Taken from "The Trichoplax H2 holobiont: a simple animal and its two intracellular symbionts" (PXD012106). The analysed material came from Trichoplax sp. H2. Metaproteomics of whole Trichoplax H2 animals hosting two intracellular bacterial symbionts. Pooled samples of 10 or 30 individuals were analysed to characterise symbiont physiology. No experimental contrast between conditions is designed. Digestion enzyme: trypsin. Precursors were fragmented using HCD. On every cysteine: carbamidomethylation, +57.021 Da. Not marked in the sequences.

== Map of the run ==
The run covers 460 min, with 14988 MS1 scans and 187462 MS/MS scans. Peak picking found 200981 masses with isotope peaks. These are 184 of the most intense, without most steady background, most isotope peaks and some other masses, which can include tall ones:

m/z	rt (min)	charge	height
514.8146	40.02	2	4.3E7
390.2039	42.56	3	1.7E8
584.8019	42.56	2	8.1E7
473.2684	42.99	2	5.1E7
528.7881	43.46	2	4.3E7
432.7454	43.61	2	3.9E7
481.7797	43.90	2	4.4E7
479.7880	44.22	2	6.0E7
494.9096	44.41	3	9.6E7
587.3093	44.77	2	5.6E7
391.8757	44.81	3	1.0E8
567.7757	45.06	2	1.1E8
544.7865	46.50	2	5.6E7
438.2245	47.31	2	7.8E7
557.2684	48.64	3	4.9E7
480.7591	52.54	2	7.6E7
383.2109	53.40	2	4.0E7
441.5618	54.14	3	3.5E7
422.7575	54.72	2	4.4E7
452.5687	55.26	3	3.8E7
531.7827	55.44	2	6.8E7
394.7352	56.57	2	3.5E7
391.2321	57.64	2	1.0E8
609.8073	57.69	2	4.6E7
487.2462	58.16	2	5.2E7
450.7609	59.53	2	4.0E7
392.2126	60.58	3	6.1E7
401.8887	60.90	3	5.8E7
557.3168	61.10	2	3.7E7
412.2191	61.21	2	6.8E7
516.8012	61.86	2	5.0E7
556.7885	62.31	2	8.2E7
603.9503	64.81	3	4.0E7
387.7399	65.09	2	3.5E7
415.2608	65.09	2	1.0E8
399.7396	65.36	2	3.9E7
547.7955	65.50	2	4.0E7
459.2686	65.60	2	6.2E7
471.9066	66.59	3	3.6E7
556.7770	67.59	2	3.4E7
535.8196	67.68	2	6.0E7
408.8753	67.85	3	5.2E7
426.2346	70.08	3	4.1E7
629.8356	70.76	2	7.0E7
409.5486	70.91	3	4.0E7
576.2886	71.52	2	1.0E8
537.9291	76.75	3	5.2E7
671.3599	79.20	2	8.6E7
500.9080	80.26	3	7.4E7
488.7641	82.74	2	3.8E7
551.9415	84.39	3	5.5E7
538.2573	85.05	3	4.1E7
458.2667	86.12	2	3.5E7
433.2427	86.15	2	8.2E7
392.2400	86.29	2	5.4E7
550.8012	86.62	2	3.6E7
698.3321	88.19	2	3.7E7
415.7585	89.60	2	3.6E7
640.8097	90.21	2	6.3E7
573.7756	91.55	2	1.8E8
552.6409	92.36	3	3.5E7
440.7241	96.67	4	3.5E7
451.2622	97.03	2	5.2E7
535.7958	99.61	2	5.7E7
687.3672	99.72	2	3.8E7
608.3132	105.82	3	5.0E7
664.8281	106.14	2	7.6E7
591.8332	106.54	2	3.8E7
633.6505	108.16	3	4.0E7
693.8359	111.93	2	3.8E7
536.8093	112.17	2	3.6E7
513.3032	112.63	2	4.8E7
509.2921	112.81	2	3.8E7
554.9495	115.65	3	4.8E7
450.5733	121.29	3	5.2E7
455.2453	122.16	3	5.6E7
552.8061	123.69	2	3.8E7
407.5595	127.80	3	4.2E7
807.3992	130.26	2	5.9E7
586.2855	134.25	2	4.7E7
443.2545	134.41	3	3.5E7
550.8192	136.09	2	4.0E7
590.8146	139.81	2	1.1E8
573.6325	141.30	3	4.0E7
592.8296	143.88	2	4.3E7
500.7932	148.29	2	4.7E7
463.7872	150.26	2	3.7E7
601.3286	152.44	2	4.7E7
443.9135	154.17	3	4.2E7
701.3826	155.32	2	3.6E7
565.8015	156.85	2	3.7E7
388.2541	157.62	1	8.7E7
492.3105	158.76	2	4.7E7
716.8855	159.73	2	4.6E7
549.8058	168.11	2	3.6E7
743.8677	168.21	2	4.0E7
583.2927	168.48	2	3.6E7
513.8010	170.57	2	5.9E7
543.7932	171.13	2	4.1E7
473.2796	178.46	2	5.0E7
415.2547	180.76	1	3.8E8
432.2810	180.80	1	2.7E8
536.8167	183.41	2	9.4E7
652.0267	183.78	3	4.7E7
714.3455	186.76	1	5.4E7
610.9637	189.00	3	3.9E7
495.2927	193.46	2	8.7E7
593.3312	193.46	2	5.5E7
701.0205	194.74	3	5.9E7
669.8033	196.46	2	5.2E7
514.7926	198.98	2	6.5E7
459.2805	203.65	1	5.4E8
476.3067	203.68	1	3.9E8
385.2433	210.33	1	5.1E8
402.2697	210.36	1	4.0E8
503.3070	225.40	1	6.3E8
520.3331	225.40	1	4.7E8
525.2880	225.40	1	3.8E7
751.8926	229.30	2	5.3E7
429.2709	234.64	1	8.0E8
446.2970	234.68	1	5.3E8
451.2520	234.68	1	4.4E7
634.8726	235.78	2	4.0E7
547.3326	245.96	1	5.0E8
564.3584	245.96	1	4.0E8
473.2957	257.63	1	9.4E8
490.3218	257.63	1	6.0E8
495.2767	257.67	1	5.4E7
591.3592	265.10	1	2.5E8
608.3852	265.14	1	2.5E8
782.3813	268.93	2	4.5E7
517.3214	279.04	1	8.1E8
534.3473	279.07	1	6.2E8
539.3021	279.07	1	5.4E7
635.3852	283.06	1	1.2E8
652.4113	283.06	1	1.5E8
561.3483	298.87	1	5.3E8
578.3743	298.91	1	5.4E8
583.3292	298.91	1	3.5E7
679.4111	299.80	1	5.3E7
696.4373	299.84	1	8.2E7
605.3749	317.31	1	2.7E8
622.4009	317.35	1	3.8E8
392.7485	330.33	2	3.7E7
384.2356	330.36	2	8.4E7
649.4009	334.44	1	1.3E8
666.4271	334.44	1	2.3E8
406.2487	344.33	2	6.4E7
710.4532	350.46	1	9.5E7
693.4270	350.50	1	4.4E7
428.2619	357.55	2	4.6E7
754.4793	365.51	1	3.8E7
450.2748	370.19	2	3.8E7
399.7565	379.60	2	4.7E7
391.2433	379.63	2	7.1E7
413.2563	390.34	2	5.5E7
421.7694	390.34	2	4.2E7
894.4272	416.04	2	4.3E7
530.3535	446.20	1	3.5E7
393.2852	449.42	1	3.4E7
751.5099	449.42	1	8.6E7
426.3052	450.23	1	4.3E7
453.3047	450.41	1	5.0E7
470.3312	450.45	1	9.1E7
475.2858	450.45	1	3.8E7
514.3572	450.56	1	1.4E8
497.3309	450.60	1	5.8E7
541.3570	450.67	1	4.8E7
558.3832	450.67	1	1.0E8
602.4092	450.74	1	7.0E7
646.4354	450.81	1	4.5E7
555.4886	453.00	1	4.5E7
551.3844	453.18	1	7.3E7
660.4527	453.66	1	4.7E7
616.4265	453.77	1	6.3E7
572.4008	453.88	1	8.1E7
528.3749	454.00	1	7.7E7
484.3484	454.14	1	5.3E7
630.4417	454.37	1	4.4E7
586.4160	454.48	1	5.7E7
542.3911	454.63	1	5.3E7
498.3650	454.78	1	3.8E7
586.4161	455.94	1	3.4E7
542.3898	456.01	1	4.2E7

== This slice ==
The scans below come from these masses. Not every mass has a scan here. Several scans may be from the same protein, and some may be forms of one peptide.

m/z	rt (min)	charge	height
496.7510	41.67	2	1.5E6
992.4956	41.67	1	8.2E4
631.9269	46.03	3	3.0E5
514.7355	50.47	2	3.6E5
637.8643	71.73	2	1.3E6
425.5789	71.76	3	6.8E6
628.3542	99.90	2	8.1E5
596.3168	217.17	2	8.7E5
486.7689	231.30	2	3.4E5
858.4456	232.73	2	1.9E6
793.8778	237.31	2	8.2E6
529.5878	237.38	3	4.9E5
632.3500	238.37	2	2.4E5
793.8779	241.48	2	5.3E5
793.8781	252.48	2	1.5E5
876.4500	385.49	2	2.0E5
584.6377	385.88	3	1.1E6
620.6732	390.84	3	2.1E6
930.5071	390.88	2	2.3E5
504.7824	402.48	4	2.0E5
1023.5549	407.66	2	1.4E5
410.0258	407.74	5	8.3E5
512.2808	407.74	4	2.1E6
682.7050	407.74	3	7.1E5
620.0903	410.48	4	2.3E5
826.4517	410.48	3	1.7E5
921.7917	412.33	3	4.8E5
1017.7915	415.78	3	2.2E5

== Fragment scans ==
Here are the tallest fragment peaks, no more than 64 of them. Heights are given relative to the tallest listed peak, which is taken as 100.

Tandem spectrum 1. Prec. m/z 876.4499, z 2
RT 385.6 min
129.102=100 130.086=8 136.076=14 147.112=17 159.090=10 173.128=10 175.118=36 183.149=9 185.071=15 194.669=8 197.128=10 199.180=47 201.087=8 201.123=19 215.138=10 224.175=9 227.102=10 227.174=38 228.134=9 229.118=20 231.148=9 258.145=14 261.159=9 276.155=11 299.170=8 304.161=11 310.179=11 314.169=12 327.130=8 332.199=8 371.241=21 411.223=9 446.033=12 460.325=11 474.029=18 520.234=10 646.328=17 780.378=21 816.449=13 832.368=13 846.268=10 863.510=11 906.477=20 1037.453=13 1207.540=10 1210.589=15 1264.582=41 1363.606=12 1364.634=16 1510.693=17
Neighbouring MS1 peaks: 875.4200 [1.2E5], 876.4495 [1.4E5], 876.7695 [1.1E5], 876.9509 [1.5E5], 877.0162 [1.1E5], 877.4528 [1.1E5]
Call: KLFVGGLSWETTEER
Estimated confidence: 0.90
Ions assigned:
159.09	immonium W
175.12	y1
224.18	b2-H2O
228.13	int GGL
258.15	int GLS
304.16	y2
371.24	b3-H2O
780.38	b14-H2O++
1037.45	y8
1207.54	y10
1264.58	y11
1510.69	y13

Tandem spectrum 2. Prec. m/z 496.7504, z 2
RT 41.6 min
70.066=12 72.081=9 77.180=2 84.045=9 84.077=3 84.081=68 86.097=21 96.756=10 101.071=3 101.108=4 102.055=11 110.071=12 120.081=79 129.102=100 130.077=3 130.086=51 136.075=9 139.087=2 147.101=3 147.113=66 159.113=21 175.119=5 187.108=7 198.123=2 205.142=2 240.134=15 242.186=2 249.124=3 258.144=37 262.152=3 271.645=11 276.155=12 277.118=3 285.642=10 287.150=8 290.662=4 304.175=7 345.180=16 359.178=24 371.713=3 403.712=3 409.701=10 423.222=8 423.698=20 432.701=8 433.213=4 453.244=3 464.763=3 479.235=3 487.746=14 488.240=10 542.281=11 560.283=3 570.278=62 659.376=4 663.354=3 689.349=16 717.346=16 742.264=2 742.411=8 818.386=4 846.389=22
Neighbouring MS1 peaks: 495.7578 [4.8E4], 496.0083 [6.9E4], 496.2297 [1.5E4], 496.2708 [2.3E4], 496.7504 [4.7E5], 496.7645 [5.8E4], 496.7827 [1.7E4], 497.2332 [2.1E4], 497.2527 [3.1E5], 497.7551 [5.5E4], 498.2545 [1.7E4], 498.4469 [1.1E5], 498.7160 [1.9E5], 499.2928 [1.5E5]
Call: FREHFEK
Estimated confidence: 0.99
Ions assigned:
84.05	immonium E-H2O
84.08	immonium K-NH3
101.11	immonium K
102.06	immonium E
110.07	immonium H
120.08	immonium F
129.10	y1-H2O
130.09	y1-NH3
147.11	y1
249.12	int FE-CO
258.14	y2-H2O
276.16	y2
277.12	int FE
285.64	b4++
287.15	b2-NH3
304.18	b2
359.18	b5++
423.22	y3
423.70	b6++
487.75	parent-H2O++
488.24	parent-NH3++
542.28	a4
560.28	y4
570.28	b4
689.35	a5
717.35	b5
846.39	b6

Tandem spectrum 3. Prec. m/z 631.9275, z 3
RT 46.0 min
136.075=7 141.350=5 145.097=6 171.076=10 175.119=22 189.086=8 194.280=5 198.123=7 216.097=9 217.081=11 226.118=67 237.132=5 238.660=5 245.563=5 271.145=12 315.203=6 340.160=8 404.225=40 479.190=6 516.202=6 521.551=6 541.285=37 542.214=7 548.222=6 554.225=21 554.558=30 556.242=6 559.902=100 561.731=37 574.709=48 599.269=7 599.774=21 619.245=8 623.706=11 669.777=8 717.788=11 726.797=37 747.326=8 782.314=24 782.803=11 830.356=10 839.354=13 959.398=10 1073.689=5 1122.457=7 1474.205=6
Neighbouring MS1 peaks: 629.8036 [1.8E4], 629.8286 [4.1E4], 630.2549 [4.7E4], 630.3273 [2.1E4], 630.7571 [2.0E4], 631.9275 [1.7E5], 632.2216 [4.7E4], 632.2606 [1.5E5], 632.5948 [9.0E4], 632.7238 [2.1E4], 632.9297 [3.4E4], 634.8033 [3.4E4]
Call: TDPQNTDYECEHGATR
Estimated confidence: 0.99
Ions assigned:
136.08	immonium Y
175.12	y1
189.09	a2
198.12	int PQ-CO
216.10	int NT
217.08	b2
226.12	int PQ
271.15	y5++
340.16	int PQN
404.23	y4
541.29	y5
556.24	b5
559.90	y14+++
561.73	y9++
619.25	y10++
669.78	y11++
717.79	y12-H2O++
726.80	y12++
782.31	y13-NH3++
830.36	y7
839.35	y14++
959.40	y8
1122.46	y9

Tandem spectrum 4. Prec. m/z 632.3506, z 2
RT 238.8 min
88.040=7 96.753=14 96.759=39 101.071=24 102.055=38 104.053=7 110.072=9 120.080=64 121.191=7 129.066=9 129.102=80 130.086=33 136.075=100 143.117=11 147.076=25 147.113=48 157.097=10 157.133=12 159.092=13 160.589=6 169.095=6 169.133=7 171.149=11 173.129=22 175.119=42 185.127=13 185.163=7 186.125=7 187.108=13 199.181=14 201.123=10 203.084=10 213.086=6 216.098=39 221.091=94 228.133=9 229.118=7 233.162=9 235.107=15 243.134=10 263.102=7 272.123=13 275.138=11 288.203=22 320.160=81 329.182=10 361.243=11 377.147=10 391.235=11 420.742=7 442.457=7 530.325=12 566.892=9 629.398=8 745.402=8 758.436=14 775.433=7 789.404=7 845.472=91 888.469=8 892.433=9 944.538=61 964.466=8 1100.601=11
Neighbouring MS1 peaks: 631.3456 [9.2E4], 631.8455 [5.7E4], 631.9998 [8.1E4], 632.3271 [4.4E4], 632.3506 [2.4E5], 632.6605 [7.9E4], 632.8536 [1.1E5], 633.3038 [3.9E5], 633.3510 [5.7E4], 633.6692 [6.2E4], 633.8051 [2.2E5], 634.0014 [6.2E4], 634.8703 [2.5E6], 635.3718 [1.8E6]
Call: YGVVSEVELLR
Estimated confidence: 0.99
Ions assigned:
102.06	immonium E
136.08	immonium Y
175.12	y1
203.08	b2-H2O
221.09	b2
288.20	y2
320.16	b3
530.33	y4
629.40	y5
758.44	y6
845.47	y7
944.54	y8

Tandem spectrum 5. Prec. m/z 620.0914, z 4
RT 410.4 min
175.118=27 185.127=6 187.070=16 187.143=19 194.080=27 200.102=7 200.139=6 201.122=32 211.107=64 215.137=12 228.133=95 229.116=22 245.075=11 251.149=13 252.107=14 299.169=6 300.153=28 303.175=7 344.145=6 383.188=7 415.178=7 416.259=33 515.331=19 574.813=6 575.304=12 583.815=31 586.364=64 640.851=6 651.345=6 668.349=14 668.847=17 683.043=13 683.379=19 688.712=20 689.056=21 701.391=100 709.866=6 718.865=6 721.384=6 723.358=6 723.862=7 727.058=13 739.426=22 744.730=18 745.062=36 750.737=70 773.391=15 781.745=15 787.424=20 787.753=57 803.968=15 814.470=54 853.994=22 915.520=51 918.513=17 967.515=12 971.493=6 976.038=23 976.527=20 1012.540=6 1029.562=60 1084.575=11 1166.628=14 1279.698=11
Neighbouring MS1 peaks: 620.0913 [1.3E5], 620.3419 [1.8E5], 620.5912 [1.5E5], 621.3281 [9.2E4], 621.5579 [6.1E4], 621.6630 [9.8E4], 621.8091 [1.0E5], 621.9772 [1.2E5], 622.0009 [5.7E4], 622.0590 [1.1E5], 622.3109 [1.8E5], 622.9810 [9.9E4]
Call: VQADLDETKVVLHNTIDAVLQR
Estimated confidence: 0.99
Ions assigned:
175.12	y1
187.07	int AD
187.14	int TI-CO
200.10	int QA
200.14	a2
201.12	int DL-CO
211.11	b2-NH3
215.14	int TI
228.13	b2
229.12	int DL
245.08	int DE
251.15	int LH
252.11	int HN
299.17	b3
300.15	int ADL
303.18	y2
344.15	int DLD
415.18	int ADLD
416.26	y3
515.33	y4
574.81	y10-H2O++
575.30	y10-NH3++
583.82	y10++
586.36	y5
683.38	y6-H2O
688.71	y18+++
701.39	y6
727.06	y19+++
739.43	y13++
750.74	y20+++
773.39	b14-NH3++
814.47	y7
853.99	y15++
915.52	y8
918.51	y16++
967.52	y17-NH3++
1012.54	y9-NH3
1029.56	y9
1166.63	y10
1279.70	y11

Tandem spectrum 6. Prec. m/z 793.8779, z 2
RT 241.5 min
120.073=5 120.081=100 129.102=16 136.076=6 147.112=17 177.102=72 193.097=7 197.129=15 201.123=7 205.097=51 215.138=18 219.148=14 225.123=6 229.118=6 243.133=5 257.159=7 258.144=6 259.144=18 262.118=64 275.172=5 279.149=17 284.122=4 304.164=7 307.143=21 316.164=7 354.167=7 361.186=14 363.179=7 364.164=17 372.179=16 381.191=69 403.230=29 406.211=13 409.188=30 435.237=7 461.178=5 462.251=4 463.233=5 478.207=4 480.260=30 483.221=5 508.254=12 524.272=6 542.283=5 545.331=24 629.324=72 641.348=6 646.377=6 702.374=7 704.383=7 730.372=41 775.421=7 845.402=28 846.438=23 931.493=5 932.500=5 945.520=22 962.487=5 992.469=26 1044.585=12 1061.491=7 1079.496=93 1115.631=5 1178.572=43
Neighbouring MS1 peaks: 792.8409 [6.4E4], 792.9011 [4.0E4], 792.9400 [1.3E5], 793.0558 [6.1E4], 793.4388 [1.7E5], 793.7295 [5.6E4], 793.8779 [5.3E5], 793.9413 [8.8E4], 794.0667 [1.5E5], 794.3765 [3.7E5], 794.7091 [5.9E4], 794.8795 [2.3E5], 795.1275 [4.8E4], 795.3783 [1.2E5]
Call: GFGFVSFDTPEGAQK
Estimated confidence: 0.99
Ions assigned:
120.08	immonium F
129.10	y1-H2O
147.11	y1
177.10	a2
205.10	b2
257.16	y2-H2O
258.14	y2-NH3
262.12	b3
275.17	y2
284.12	int PEG
304.16	int GFV
381.19	a4
403.23	y4
409.19	b4
480.26	a5
483.22	int PEGAQ
508.25	b5
629.32	y6
730.37	y7
845.40	y8
992.47	y9
1061.49	y10-H2O
1079.50	y10
1178.57	y11

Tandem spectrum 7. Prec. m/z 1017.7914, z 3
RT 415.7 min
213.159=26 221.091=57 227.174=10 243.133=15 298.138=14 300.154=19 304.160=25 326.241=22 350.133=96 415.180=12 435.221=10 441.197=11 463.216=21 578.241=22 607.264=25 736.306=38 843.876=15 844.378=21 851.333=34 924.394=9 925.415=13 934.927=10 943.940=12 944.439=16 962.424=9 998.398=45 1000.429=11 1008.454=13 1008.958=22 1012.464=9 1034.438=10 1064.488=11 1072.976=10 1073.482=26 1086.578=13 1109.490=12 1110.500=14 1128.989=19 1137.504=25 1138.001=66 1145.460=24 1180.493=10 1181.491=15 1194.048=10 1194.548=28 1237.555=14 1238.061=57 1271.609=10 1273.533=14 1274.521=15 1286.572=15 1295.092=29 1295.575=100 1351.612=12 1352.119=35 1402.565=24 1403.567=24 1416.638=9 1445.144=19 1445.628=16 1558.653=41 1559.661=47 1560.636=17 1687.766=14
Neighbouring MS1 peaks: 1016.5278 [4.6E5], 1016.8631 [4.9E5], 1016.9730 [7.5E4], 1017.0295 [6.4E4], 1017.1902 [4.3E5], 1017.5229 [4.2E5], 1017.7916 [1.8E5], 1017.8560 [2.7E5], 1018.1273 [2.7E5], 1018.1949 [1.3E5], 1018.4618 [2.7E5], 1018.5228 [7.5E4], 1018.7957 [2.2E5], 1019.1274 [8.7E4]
Call: YGELDSIEEESLKGVEQFFDESSEER
Estimated confidence: 0.99
Ions assigned:
221.09	b2
243.13	int EL
300.15	int GEL
304.16	y2
350.13	b3
415.18	int GELD
435.22	a4
463.22	b4
578.24	b5
607.26	y5
736.31	y6
843.88	y14++
844.38	y14++ 13C
851.33	y7
934.93	y16-H2O++
943.94	y16++
944.44	y16++ 13C
998.40	y8
1008.45	y17++
1008.96	y17++ 13C
1072.98	y18++
1128.99	y19-NH3++
1137.50	y19++
1138.00	y19++ 13C
1145.46	y9
1194.05	y20++
1194.55	y20++ 13C
1237.56	y21++
1273.53	y10
1351.61	y23++
1352.12	y23++ 13C
1402.57	y11
1403.57	y11 13C
1558.65	y13
1559.66	y13 13C

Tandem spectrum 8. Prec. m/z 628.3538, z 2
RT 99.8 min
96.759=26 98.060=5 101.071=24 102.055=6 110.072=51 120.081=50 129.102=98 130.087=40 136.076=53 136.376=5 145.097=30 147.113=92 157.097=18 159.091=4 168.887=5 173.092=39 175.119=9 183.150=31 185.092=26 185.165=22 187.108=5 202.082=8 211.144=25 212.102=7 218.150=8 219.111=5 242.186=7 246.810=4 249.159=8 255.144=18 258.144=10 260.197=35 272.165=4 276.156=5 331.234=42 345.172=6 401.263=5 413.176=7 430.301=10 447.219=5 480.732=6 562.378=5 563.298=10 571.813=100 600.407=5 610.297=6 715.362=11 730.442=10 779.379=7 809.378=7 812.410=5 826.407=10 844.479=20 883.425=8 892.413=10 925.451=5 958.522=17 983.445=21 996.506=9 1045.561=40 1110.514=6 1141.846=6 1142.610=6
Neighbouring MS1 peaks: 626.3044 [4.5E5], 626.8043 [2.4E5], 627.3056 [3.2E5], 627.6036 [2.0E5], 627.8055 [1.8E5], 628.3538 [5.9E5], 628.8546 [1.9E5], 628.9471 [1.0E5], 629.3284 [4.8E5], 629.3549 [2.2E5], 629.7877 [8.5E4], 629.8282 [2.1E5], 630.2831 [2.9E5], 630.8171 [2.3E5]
Call: IPSNNSNVVAIK
Estimated confidence: 0.99
Ions assigned:
129.10	y1-H2O
130.09	y1-NH3
147.11	y1
157.10	int PS-CO
183.15	a2
185.09	int PS
202.08	int SN
211.14	b2
242.19	y2-H2O
260.20	y2
331.23	y3
413.18	int PSNN
430.30	y4
563.30	y11-NH3++
571.81	y11++
730.44	y7
809.38	b8-NH3
826.41	b8
844.48	y8
958.52	y9
996.51	b10
1045.56	y10
1142.61	y11

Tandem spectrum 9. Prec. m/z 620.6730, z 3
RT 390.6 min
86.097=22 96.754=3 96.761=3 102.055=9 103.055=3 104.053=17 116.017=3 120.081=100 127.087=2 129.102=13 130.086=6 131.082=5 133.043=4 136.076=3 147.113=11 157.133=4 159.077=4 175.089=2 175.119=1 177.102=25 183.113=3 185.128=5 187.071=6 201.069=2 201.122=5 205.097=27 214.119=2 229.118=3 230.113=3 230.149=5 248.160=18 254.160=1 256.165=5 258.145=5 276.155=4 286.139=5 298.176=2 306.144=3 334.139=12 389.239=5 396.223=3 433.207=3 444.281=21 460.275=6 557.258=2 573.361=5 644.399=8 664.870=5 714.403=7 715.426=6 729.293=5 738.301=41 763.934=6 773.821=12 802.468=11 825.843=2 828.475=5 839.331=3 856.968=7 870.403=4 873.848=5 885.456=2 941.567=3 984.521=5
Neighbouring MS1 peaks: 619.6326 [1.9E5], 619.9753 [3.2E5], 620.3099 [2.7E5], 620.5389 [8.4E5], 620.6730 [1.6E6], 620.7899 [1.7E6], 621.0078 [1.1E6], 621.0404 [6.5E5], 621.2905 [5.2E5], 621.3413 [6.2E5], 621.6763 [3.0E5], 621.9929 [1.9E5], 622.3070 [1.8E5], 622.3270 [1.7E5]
Call: FGEVVNCIILRDPVTK
Estimated confidence: 0.99
Ions assigned:
86.10	immonium L/I
102.06	immonium E
120.08	immonium F
129.10	y1-H2O
130.09	y1-NH3
133.04	immonium C(cam)
147.11	y1
159.08	int GE-CO
177.10	a2
183.11	int VT-H2O
187.07	int GE
201.12	int VT
205.10	b2
214.12	int VN
229.12	int EV
230.15	y2-H2O
248.16	y2
286.14	int GEV
298.18	int PVT
306.14	a3
334.14	b3
433.21	b4
444.28	y4
664.87	y11++
714.40	y12++
763.93	y13++
856.97	y15++

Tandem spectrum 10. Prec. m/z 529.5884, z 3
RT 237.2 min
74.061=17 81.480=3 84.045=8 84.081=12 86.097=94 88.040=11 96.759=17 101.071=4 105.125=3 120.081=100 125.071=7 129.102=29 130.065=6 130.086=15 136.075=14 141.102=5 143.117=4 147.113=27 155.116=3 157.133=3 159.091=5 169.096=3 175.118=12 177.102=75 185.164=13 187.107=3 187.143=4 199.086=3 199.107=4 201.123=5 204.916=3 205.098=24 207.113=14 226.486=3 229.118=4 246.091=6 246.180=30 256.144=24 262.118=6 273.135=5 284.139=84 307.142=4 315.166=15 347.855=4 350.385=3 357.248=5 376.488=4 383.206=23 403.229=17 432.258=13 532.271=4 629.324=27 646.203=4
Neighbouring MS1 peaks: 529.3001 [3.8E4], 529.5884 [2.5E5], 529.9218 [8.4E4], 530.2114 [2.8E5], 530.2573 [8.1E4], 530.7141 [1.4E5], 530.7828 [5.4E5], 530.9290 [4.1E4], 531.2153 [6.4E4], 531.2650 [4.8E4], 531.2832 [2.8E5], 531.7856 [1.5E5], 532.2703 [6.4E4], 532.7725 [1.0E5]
The same neutral mass as scan 6, in a different charge state, but 4 min earlier. Recurring here: scan 6's b2, b3, y1, y4 and y6.
Call: GFGFVSFDTPEGAQK
Estimated confidence: 0.90
Ions assigned:
74.06	y1++
84.05	immonium E-H2O
84.08	immonium K-NH3
88.04	immonium D
101.07	immonium Q
120.08	immonium F
129.10	y1-H2O
130.09	y1-NH3
147.11	y1
177.10	a2
205.10	b2
262.12	b3
315.17	y6++
403.23	y4
532.27	y5
629.32	y6

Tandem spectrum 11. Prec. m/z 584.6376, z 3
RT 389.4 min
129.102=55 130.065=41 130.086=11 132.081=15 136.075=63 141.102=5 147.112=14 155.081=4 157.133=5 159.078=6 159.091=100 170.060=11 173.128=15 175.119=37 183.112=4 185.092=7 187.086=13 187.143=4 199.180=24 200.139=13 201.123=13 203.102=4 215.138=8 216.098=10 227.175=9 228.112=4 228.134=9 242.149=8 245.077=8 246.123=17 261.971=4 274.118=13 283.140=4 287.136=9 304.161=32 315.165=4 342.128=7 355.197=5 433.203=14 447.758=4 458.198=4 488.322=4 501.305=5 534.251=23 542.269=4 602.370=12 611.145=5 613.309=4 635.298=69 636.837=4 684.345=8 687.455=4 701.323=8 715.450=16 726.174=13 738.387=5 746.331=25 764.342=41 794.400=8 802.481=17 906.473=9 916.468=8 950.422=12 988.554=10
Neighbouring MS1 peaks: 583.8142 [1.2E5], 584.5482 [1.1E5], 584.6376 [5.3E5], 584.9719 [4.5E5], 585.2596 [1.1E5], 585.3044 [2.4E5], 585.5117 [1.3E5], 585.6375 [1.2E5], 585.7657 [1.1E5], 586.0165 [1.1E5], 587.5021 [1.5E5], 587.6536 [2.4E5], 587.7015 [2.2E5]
Call: KLFVGGLSWETTEER
Estimated confidence: 0.99
Ions assigned:
159.09	immonium W
173.13	int LS-CO
175.12	y1
183.11	int LS-H2O
185.09	int TT-H2O
201.12	int LS
203.10	int TT
228.13	int GGL
246.12	int SW-CO
274.12	int SW
287.14	y2-NH3
304.16	y2
315.17	int GGLS
433.20	y3
488.32	b4
534.25	y4
602.37	b6
635.30	y5
687.46	a7
715.45	b7
746.33	y6-H2O
764.34	y6
802.48	b8
950.42	y7
988.55	b9

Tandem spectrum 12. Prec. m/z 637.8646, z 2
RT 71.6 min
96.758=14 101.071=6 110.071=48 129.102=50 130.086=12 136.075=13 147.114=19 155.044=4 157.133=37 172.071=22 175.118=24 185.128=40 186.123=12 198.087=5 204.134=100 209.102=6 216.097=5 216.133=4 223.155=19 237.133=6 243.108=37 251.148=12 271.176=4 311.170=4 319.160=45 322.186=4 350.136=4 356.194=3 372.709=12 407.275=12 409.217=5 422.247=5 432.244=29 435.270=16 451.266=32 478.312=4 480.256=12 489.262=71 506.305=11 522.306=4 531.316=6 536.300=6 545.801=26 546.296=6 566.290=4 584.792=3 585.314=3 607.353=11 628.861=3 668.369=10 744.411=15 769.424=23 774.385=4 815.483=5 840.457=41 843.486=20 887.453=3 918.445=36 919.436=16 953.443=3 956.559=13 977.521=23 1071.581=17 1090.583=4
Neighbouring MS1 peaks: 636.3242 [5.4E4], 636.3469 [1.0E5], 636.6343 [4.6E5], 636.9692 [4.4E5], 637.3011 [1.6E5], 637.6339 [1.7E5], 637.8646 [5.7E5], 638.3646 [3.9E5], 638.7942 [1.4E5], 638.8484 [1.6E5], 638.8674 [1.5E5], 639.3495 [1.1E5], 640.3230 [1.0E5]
Call: ALLHATHVIDGK
Estimated confidence: 0.99
Ions assigned:
110.07	immonium H
129.10	y1-H2O
130.09	y1-NH3
147.11	y1
157.13	a2
185.13	b2
186.12	y2-H2O
204.13	y2
209.10	int HA
223.16	int LH-CO
237.13	int HV
251.15	int LH
319.16	y3
322.19	int LHA
372.71	b7++
407.28	a4
409.22	int ATHV
422.25	b8++
432.24	y4
435.27	b4
451.27	int THVI
478.31	a5
480.26	y9-H2O++
489.26	y9++
506.31	b5
531.32	y5
536.30	b10++
545.80	y10++
607.35	b6
628.86	parent-H2O++
668.37	y6
744.41	b7
769.42	y7
815.48	a8
840.46	y8
843.49	b8
956.56	b9
977.52	y9
1071.58	b10
1090.58	y10

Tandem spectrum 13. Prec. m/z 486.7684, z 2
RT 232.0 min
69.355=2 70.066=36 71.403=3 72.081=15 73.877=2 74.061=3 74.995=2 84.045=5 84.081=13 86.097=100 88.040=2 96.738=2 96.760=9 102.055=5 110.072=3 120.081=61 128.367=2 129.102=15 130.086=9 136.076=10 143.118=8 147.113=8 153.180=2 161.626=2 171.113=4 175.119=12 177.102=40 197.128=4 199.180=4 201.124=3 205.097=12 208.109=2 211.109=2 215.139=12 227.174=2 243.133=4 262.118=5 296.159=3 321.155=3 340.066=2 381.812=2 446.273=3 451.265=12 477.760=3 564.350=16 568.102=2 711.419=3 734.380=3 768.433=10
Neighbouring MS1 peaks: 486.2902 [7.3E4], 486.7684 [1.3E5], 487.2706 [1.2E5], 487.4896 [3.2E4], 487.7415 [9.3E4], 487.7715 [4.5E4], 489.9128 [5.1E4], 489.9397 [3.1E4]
Call: GFGFIIYR
Estimated confidence: 0.99
Ions assigned:
86.10	immonium L/I
120.08	immonium F
136.08	immonium Y
175.12	y1
177.10	a2
199.18	int II-CO
205.10	b2
227.17	int II
262.12	b3
321.16	y2-NH3
451.27	y3
477.76	parent-H2O++
564.35	y4
711.42	y5
768.43	y6

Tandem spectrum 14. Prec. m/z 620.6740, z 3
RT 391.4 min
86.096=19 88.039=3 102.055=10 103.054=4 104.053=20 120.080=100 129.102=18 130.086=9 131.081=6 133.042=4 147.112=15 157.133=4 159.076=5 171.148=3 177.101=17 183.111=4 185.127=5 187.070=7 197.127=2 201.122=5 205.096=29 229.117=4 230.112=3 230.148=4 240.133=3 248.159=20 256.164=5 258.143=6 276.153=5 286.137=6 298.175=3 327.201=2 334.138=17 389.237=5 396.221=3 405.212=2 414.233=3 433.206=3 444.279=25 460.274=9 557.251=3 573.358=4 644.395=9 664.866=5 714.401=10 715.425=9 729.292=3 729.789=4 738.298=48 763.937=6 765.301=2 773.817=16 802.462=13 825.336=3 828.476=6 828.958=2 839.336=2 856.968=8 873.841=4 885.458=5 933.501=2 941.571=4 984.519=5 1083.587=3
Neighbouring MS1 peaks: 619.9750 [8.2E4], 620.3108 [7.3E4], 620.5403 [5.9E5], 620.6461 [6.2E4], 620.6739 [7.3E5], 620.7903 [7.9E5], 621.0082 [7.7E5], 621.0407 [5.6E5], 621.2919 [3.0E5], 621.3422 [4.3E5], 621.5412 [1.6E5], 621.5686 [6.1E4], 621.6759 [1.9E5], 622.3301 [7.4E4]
The same precursor as scan 9. Recurring here: that scan's b4, y1, y2, y4, y11++, y12++, y13++ and y15++.
Call: FGEVVNCIILRDPVTK
Estimated confidence: 0.99
Ions assigned:
86.10	immonium L/I
88.04	immonium D
102.06	immonium E
120.08	immonium F
129.10	y1-H2O
130.09	y1-NH3
133.04	immonium C(cam)
147.11	y1
159.08	int GE-CO
177.10	a2
183.11	int VT-H2O
187.07	int GE
197.13	int PV
201.12	int VT
205.10	b2
229.12	int EV
230.15	y2-H2O
248.16	y2
286.14	int GEV
298.18	int PVT
334.14	b3
405.21	a4
433.21	b4
444.28	y4
664.87	y11++
714.40	y12++
763.94	y13++
856.97	y15++
941.57	y8

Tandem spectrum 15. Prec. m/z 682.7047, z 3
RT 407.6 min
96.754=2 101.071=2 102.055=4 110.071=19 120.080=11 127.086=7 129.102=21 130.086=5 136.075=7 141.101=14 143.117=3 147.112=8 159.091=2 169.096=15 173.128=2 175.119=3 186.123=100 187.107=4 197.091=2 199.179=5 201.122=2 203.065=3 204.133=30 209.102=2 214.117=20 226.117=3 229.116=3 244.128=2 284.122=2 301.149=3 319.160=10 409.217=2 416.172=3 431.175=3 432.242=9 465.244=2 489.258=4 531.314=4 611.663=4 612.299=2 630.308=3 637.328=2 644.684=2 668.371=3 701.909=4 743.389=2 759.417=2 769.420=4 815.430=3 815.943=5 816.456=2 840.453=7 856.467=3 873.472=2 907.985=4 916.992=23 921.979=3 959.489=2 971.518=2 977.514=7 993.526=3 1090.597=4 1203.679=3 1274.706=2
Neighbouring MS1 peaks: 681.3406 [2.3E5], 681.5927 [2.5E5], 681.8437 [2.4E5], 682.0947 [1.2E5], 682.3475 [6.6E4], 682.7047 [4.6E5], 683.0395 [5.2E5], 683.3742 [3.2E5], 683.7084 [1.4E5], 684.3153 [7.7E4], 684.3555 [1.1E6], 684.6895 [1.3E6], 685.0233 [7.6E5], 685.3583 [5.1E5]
Relative to scan 12, the neutral mass is about 771.38 Da heavier. Shared peaks include that scan's y4, y5, y6, y7, y8, y9, y9++ and y10. Moved by the same mass, divided by the ion's charge: that scan's b10++ to 921.98 (b17++ here).
Call: NVSDIDKALLHATHVIDGK
Estimated confidence: 0.99
Ions assigned:
110.07	immonium H
129.10	y1-H2O
130.09	y1-NH3
147.11	y1
186.12	a2
187.11	y2-NH3
197.09	b2-NH3
201.12	int DI-CO
203.07	int SD
204.13	y2
209.10	int HA
214.12	b2
229.12	int DI
244.13	int DK
284.12	b3-NH3
301.15	b3
319.16	y3
409.22	int ATHV
416.17	b4
431.18	int SDID
432.24	y4
465.24	int HVID
489.26	y9++
531.31	y5
611.66	y17+++
644.68	y18+++
668.37	y6
701.91	y13++
759.42	y14++
769.42	y7
840.45	y8
873.47	y16++
907.99	y17-H2O++
916.99	y17++
921.98	b17++
959.49	y9-H2O
977.51	y9
1090.60	y10
1203.68	y11
1274.71	y12

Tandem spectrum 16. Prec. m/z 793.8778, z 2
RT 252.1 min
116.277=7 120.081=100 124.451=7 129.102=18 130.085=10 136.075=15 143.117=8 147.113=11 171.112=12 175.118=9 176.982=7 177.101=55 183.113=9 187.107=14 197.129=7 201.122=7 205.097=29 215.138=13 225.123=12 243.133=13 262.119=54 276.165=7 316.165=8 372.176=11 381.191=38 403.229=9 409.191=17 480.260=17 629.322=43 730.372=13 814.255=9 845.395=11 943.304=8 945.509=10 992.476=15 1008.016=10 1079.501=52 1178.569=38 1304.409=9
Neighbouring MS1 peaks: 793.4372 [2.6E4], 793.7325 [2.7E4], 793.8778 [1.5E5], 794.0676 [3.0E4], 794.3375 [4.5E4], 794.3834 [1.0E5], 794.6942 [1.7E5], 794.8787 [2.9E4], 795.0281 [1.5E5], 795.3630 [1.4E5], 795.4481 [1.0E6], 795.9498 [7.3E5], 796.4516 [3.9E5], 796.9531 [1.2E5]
The same precursor as scan 6, but 11 min later. Shared peaks include scan 6's y1, y4, y6, y7, y8, y9, y10 and y11.
Call: GFGFVSFDTPEGAQK
Estimated confidence: 0.99
Ions assigned:
120.08	immonium F
129.10	y1-H2O
130.09	y1-NH3
147.11	y1
177.10	a2
187.11	int VS
205.10	b2
262.12	b3
381.19	a4
403.23	y4
409.19	b4
629.32	y6
730.37	y7
845.40	y8
992.48	y9
1079.50	y10
1178.57	y11

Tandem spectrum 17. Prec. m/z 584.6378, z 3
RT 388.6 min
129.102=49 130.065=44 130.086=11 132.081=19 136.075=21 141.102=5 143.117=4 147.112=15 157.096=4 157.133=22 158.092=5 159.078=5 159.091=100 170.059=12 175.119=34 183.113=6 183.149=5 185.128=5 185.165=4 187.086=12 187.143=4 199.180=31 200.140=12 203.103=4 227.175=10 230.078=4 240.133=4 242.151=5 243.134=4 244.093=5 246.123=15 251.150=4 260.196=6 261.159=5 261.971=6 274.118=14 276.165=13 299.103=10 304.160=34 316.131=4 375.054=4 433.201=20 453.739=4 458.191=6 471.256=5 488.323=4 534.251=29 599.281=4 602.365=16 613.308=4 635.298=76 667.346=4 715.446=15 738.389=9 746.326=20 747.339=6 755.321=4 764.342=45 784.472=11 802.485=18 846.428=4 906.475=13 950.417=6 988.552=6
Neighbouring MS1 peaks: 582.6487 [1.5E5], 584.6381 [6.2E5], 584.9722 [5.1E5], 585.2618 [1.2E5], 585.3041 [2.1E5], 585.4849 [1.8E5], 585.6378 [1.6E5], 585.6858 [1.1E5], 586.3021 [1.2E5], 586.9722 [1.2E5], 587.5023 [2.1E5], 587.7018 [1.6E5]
Same precursor as scan 11. Shared peaks include that scan's b9, y1, y2, y3, y4, y5, y6 and y7.
Call: KLFVGGLSWETTEER
Estimated confidence: 0.99
Ions assigned:
129.10	int VG-CO
157.10	int VG
158.09	y1-NH3
159.09	immonium W
175.12	y1
203.10	int TT
246.12	int SW-CO
261.16	int LF
274.12	int SW
304.16	y2
316.13	int WE
433.20	y3
488.32	b4
534.25	y4
602.37	b6
635.30	y5
715.45	b7
746.33	y6-H2O
747.34	y13-NH3++
764.34	y6
784.47	b8-H2O
802.49	b8
950.42	y7
988.55	b9

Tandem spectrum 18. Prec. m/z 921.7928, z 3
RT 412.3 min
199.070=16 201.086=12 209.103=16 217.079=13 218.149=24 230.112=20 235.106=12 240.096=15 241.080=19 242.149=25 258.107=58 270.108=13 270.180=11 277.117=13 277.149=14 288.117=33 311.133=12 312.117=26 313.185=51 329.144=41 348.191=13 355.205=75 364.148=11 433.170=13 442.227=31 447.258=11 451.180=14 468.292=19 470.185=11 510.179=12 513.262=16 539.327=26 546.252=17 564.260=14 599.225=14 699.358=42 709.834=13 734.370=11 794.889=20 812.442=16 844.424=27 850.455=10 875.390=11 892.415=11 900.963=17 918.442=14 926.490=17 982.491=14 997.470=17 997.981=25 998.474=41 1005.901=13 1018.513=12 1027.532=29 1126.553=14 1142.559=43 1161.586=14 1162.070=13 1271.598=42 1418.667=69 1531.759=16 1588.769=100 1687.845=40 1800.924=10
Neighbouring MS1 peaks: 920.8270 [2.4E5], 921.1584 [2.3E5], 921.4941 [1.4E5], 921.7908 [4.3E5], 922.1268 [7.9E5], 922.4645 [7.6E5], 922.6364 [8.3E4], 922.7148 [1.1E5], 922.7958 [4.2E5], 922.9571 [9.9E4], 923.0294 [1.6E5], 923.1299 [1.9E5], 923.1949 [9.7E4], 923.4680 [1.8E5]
Call: SEASETAERITGLFFDRFPPSSYR
Estimated confidence: 0.70
Ions assigned:
199.07	b2-H2O
217.08	b2
270.11	b3-H2O
288.12	b3
709.83	y11++
794.89	y13++
1271.60	y10
1418.67	y11
1531.76	y12
1588.77	y13

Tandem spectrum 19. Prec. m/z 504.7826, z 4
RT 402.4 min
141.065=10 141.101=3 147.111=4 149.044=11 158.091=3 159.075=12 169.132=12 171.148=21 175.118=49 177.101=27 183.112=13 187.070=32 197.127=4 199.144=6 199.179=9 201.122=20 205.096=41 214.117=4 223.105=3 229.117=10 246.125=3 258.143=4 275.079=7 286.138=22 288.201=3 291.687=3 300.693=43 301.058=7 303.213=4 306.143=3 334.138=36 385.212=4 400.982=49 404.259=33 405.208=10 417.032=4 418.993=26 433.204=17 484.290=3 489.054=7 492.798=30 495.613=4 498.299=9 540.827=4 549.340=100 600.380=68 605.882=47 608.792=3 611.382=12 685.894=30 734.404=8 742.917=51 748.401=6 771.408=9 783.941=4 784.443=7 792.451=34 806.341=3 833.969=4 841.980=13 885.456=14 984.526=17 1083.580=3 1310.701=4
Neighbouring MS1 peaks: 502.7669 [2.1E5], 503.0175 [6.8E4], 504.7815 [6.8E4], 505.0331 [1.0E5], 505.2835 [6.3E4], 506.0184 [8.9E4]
Compared with scan 14, the neutral mass is about 156.10 Da heavier. Shared peaks include scan 14's b2, b3 and b4. Moved by the same mass, divided by the ion's charge: that scan's y1 to 303.21 (y2 here), y2 to 404.26 (y3 here), y4 to 600.38 (y5 here), y11++ to 742.92 (y12++ here), y12++ to 792.45 (y13++ here).
Call: FGEVVNCIILRDPVTKR
Estimated confidence: 0.99
Ions assigned:
158.09	y1-NH3
159.08	int GE-CO
169.13	int PV-CO
171.15	int VV-CO
175.12	y1
177.10	a2
183.11	int VT-H2O
187.07	int GE
197.13	int PV
199.14	int VV
201.12	int VT
205.10	b2
214.12	int VN
229.12	int EV
275.08	int NC
286.14	int GEV
291.69	y5-H2O++
300.69	y5++
303.21	y2
306.14	a3
334.14	b3
404.26	y3
405.21	a4
433.20	b4
484.29	y8-NH3++
492.80	y8++
495.61	y12+++
498.30	int ILRD
540.83	y9-NH3++
549.34	y9++
600.38	y5
605.88	y10++
685.89	y11++
734.40	y12-NH3++
742.92	y12++
783.94	y13-NH3++
792.45	y13++
806.34	b7
841.98	y14++

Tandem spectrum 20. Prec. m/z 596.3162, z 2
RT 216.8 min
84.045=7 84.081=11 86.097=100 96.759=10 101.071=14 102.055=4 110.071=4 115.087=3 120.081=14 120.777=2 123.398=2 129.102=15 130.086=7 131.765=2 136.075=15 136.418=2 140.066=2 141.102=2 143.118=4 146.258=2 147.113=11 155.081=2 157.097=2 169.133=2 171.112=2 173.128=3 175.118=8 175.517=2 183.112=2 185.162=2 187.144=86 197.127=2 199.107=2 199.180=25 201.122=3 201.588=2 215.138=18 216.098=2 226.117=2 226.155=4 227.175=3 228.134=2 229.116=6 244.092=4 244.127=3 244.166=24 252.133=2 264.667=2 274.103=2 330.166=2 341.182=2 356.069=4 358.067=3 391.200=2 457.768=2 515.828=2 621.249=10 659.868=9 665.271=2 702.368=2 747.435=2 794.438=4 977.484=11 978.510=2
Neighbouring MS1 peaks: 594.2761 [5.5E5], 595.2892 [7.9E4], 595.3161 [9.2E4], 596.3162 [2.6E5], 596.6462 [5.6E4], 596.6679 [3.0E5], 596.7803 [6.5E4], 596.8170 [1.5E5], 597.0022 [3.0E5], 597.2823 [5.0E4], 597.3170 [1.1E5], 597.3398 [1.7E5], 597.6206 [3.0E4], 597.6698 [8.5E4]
Call: TLDDFTAAIPK
Estimated confidence: 0.99
Ions assigned:
84.08	immonium K-NH3
86.10	immonium L/I
120.08	immonium F
129.10	y1-H2O
130.09	y1-NH3
147.11	y1
187.14	a2
197.13	b2-H2O
201.12	int LD-CO
215.14	b2
226.12	int TAA-H2O
226.16	y2-H2O
229.12	int LD
244.13	int TAA
244.17	y2
330.17	b3
391.20	int FTAA
747.44	y7
977.48	y9

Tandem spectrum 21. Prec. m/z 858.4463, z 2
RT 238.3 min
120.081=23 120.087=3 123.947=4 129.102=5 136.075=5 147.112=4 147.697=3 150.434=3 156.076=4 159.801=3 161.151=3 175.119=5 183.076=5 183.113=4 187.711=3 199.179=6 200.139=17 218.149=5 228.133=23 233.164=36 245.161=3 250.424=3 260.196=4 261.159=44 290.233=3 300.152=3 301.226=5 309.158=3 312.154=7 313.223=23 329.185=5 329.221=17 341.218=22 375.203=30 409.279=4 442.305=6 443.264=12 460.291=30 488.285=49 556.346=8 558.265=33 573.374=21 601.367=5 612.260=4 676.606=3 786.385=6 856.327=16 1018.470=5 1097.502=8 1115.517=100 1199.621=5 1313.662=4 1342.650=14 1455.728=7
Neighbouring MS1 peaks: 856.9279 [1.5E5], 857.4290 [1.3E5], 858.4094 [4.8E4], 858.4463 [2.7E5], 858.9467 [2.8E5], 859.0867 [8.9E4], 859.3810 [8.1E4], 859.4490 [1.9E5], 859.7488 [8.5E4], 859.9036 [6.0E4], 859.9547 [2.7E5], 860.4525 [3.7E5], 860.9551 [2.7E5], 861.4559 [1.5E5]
Call: IFIGGLPPNTSDEDLK
Estimated confidence: 0.90
Ions assigned:
120.08	immonium F
129.10	y1-H2O
147.11	y1
228.13	int IGG
233.16	a2
260.20	y2
261.16	b2
341.22	int IGGL
375.20	int FIGG
460.29	a5
488.29	b5
558.27	y10++
573.37	a6
601.37	b6
612.26	int PPNTSD
1018.47	y9
1097.50	y10-H2O
1115.52	y10
1342.65	y13
1455.73	y14

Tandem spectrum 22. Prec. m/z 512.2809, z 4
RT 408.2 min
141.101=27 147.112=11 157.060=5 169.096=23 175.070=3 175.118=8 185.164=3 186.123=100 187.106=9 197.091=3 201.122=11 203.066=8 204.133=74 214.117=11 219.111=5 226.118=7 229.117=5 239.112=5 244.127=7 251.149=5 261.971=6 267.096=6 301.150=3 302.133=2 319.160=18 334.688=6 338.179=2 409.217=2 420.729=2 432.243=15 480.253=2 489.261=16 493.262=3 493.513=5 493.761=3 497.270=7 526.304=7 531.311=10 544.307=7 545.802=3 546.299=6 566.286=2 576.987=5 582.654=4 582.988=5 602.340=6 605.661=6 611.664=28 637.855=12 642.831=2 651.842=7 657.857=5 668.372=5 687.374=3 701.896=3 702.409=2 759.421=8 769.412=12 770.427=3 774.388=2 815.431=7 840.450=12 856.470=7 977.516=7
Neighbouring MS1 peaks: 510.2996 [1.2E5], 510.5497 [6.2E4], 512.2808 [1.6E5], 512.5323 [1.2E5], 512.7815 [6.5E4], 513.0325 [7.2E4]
The same neutral mass as scan 15, in a different charge state. Recurring here: scan 15's y5, y6, y7, y8, y9, y9++, y14++ and y17+++.
Call: NVSDIDKALLHATHVIDGK
Estimated confidence: 0.99
Ions assigned:
147.11	y1
175.07	int SD-CO
186.12	a2
187.11	y2-NH3
197.09	b2-NH3
201.12	int DI-CO
203.07	int SD
204.13	y2
214.12	b2
229.12	int DI
239.11	int TH
244.13	int DK
251.15	int LH
301.15	b3
302.13	y3-NH3
319.16	y3
334.69	y6++
338.18	int THV
409.22	int ATHV
420.73	y8++
432.24	y4
480.25	y9-H2O++
489.26	y9++
531.31	y5
544.31	y15+++
545.80	y10++
582.65	y16+++
582.99	y16+++ 13C
602.34	y11++
611.66	y17+++
637.86	y12++
668.37	y6
759.42	y14++
769.41	y7
840.45	y8
977.52	y9

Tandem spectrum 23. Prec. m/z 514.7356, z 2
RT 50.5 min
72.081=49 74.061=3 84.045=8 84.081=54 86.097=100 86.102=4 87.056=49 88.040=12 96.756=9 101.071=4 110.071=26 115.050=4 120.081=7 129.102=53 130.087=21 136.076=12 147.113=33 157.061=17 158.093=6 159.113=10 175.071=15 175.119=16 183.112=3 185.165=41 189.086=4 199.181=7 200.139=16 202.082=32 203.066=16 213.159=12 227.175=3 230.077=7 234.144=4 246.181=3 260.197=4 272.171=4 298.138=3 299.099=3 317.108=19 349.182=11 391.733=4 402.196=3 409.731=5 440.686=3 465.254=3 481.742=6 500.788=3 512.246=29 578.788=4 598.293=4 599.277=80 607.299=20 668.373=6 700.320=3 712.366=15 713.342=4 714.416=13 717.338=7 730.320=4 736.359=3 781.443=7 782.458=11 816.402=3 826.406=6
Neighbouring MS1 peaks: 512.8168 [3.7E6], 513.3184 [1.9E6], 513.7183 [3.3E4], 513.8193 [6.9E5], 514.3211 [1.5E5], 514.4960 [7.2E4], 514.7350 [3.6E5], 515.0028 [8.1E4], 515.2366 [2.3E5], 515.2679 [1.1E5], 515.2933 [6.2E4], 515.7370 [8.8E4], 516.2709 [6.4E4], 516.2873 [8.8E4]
Call: SDNLSYSSR
Estimated confidence: 0.99
Ions assigned:
86.10	immonium L/I
87.06	immonium N
88.04	immonium D
136.08	immonium Y
158.09	y1-NH3
175.07	a2
175.12	y1
203.07	b2
299.10	b3-H2O
317.11	b3
349.18	y3
512.25	y4
599.28	y5
712.37	y6
826.41	y7

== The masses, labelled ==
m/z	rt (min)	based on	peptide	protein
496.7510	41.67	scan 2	FREHFEK	RRM domain-containing protein (B3RKY0)
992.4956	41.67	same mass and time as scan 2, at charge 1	FREHFEK	RRM domain-containing protein (B3RKY0)
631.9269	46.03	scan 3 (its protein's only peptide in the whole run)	TDPQNTDYECEHGATR	Splicing factor YJU2 (B3RSZ7) (rests on one peptide)
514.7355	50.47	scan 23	SDNLSYSSR	Uncharacterized protein (B3S8V4)
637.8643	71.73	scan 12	ALLHATHVIDGK	RRM domain-containing protein (B3RKY0)
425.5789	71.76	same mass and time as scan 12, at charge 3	ALLHATHVIDGK	RRM domain-containing protein (B3RKY0)
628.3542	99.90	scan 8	IPSNNSNVVAIK	DUF4246 domain-containing protein (B3SDR3)
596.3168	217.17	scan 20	TLDDFTAAIPK	Uncharacterized protein (B3S8V4)
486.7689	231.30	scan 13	GFGFIIYR	RRM domain-containing protein (B3RKY0)
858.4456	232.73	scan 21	IFIGGLPPNTSDEDLK	RRM domain-containing protein (B3RKY0)
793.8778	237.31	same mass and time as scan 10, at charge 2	GFGFVSFDTPEGAQK	RRM domain-containing protein (B3RKY0)
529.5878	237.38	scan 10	GFGFVSFDTPEGAQK	RRM domain-containing protein (B3RKY0)
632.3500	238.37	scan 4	YGVVSEVELLR	RRM domain-containing protein (B3RKY0)
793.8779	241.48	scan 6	GFGFVSFDTPEGAQK	RRM domain-containing protein (B3RKY0)
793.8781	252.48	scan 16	GFGFVSFDTPEGAQK	RRM domain-containing protein (B3RKY0)
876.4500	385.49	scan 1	KLFVGGLSWETTEER	RRM domain-containing protein (B3RKY0)
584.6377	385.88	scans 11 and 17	KLFVGGLSWETTEER	RRM domain-containing protein (B3RKY0)
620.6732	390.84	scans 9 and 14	FGEVVNCIILRDPVTK	RRM domain-containing protein (B3RKY0)
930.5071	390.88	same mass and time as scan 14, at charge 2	FGEVVNCIILRDPVTK	RRM domain-containing protein (B3RKY0)
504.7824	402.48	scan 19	FGEVVNCIILRDPVTKR	RRM domain-containing protein (B3RKY0)
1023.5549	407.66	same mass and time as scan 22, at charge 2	NVSDIDKALLHATHVIDGK	RRM domain-containing protein (B3RKY0)
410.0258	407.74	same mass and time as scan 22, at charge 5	NVSDIDKALLHATHVIDGK	RRM domain-containing protein (B3RKY0)
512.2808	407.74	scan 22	NVSDIDKALLHATHVIDGK	RRM domain-containing protein (B3RKY0)
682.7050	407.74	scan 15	NVSDIDKALLHATHVIDGK	RRM domain-containing protein (B3RKY0)
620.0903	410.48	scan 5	VQADLDETKVVLHNTIDAVLQR	Uncharacterized protein (B3S8V4)
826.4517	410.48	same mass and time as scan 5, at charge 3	VQADLDETKVVLHNTIDAVLQR	Uncharacterized protein (B3S8V4)
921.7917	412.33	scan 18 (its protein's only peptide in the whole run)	SEASETAERITGLFFDRFPPSSYR (uncertain)	Vacuolar protein sorting-associated protein 18 homolog (B3RVF3), if the peptide is right (rests on one peptide)
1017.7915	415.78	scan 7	YGELDSIEEESLKGVEQFFDESSEER	DUF4246 domain-containing protein (B3SDR3)

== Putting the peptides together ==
- Scans 1, 2, 4, 6, 9, 10, 11, 12, 13, 14, 15, 16, 17, 19, 21 and 22: 10 peptides of RRM domain-containing protein (TRIADDRAFT_5340, B3RKY0, Trichoplax adhaerens). These scans cover residues 4-42, 45-71, 89-104, 110-120 and 129-143 of its 172 residues.
- Scans 5, 20 and 23: 3 peptides of Uncharacterized protein (TRIADDRAFT_31258, B3S8V4, Trichoplax adhaerens). These scans cover residues 96-106, 138-159 and 170-178 of its 194 residues.
- Scans 7 and 8: 2 peptides of DUF4246 domain-containing protein (TRIADDRAFT_62423, B3SDR3, Trichoplax adhaerens). These scans cover residues 13-38 and 211-222 of its 620 residues.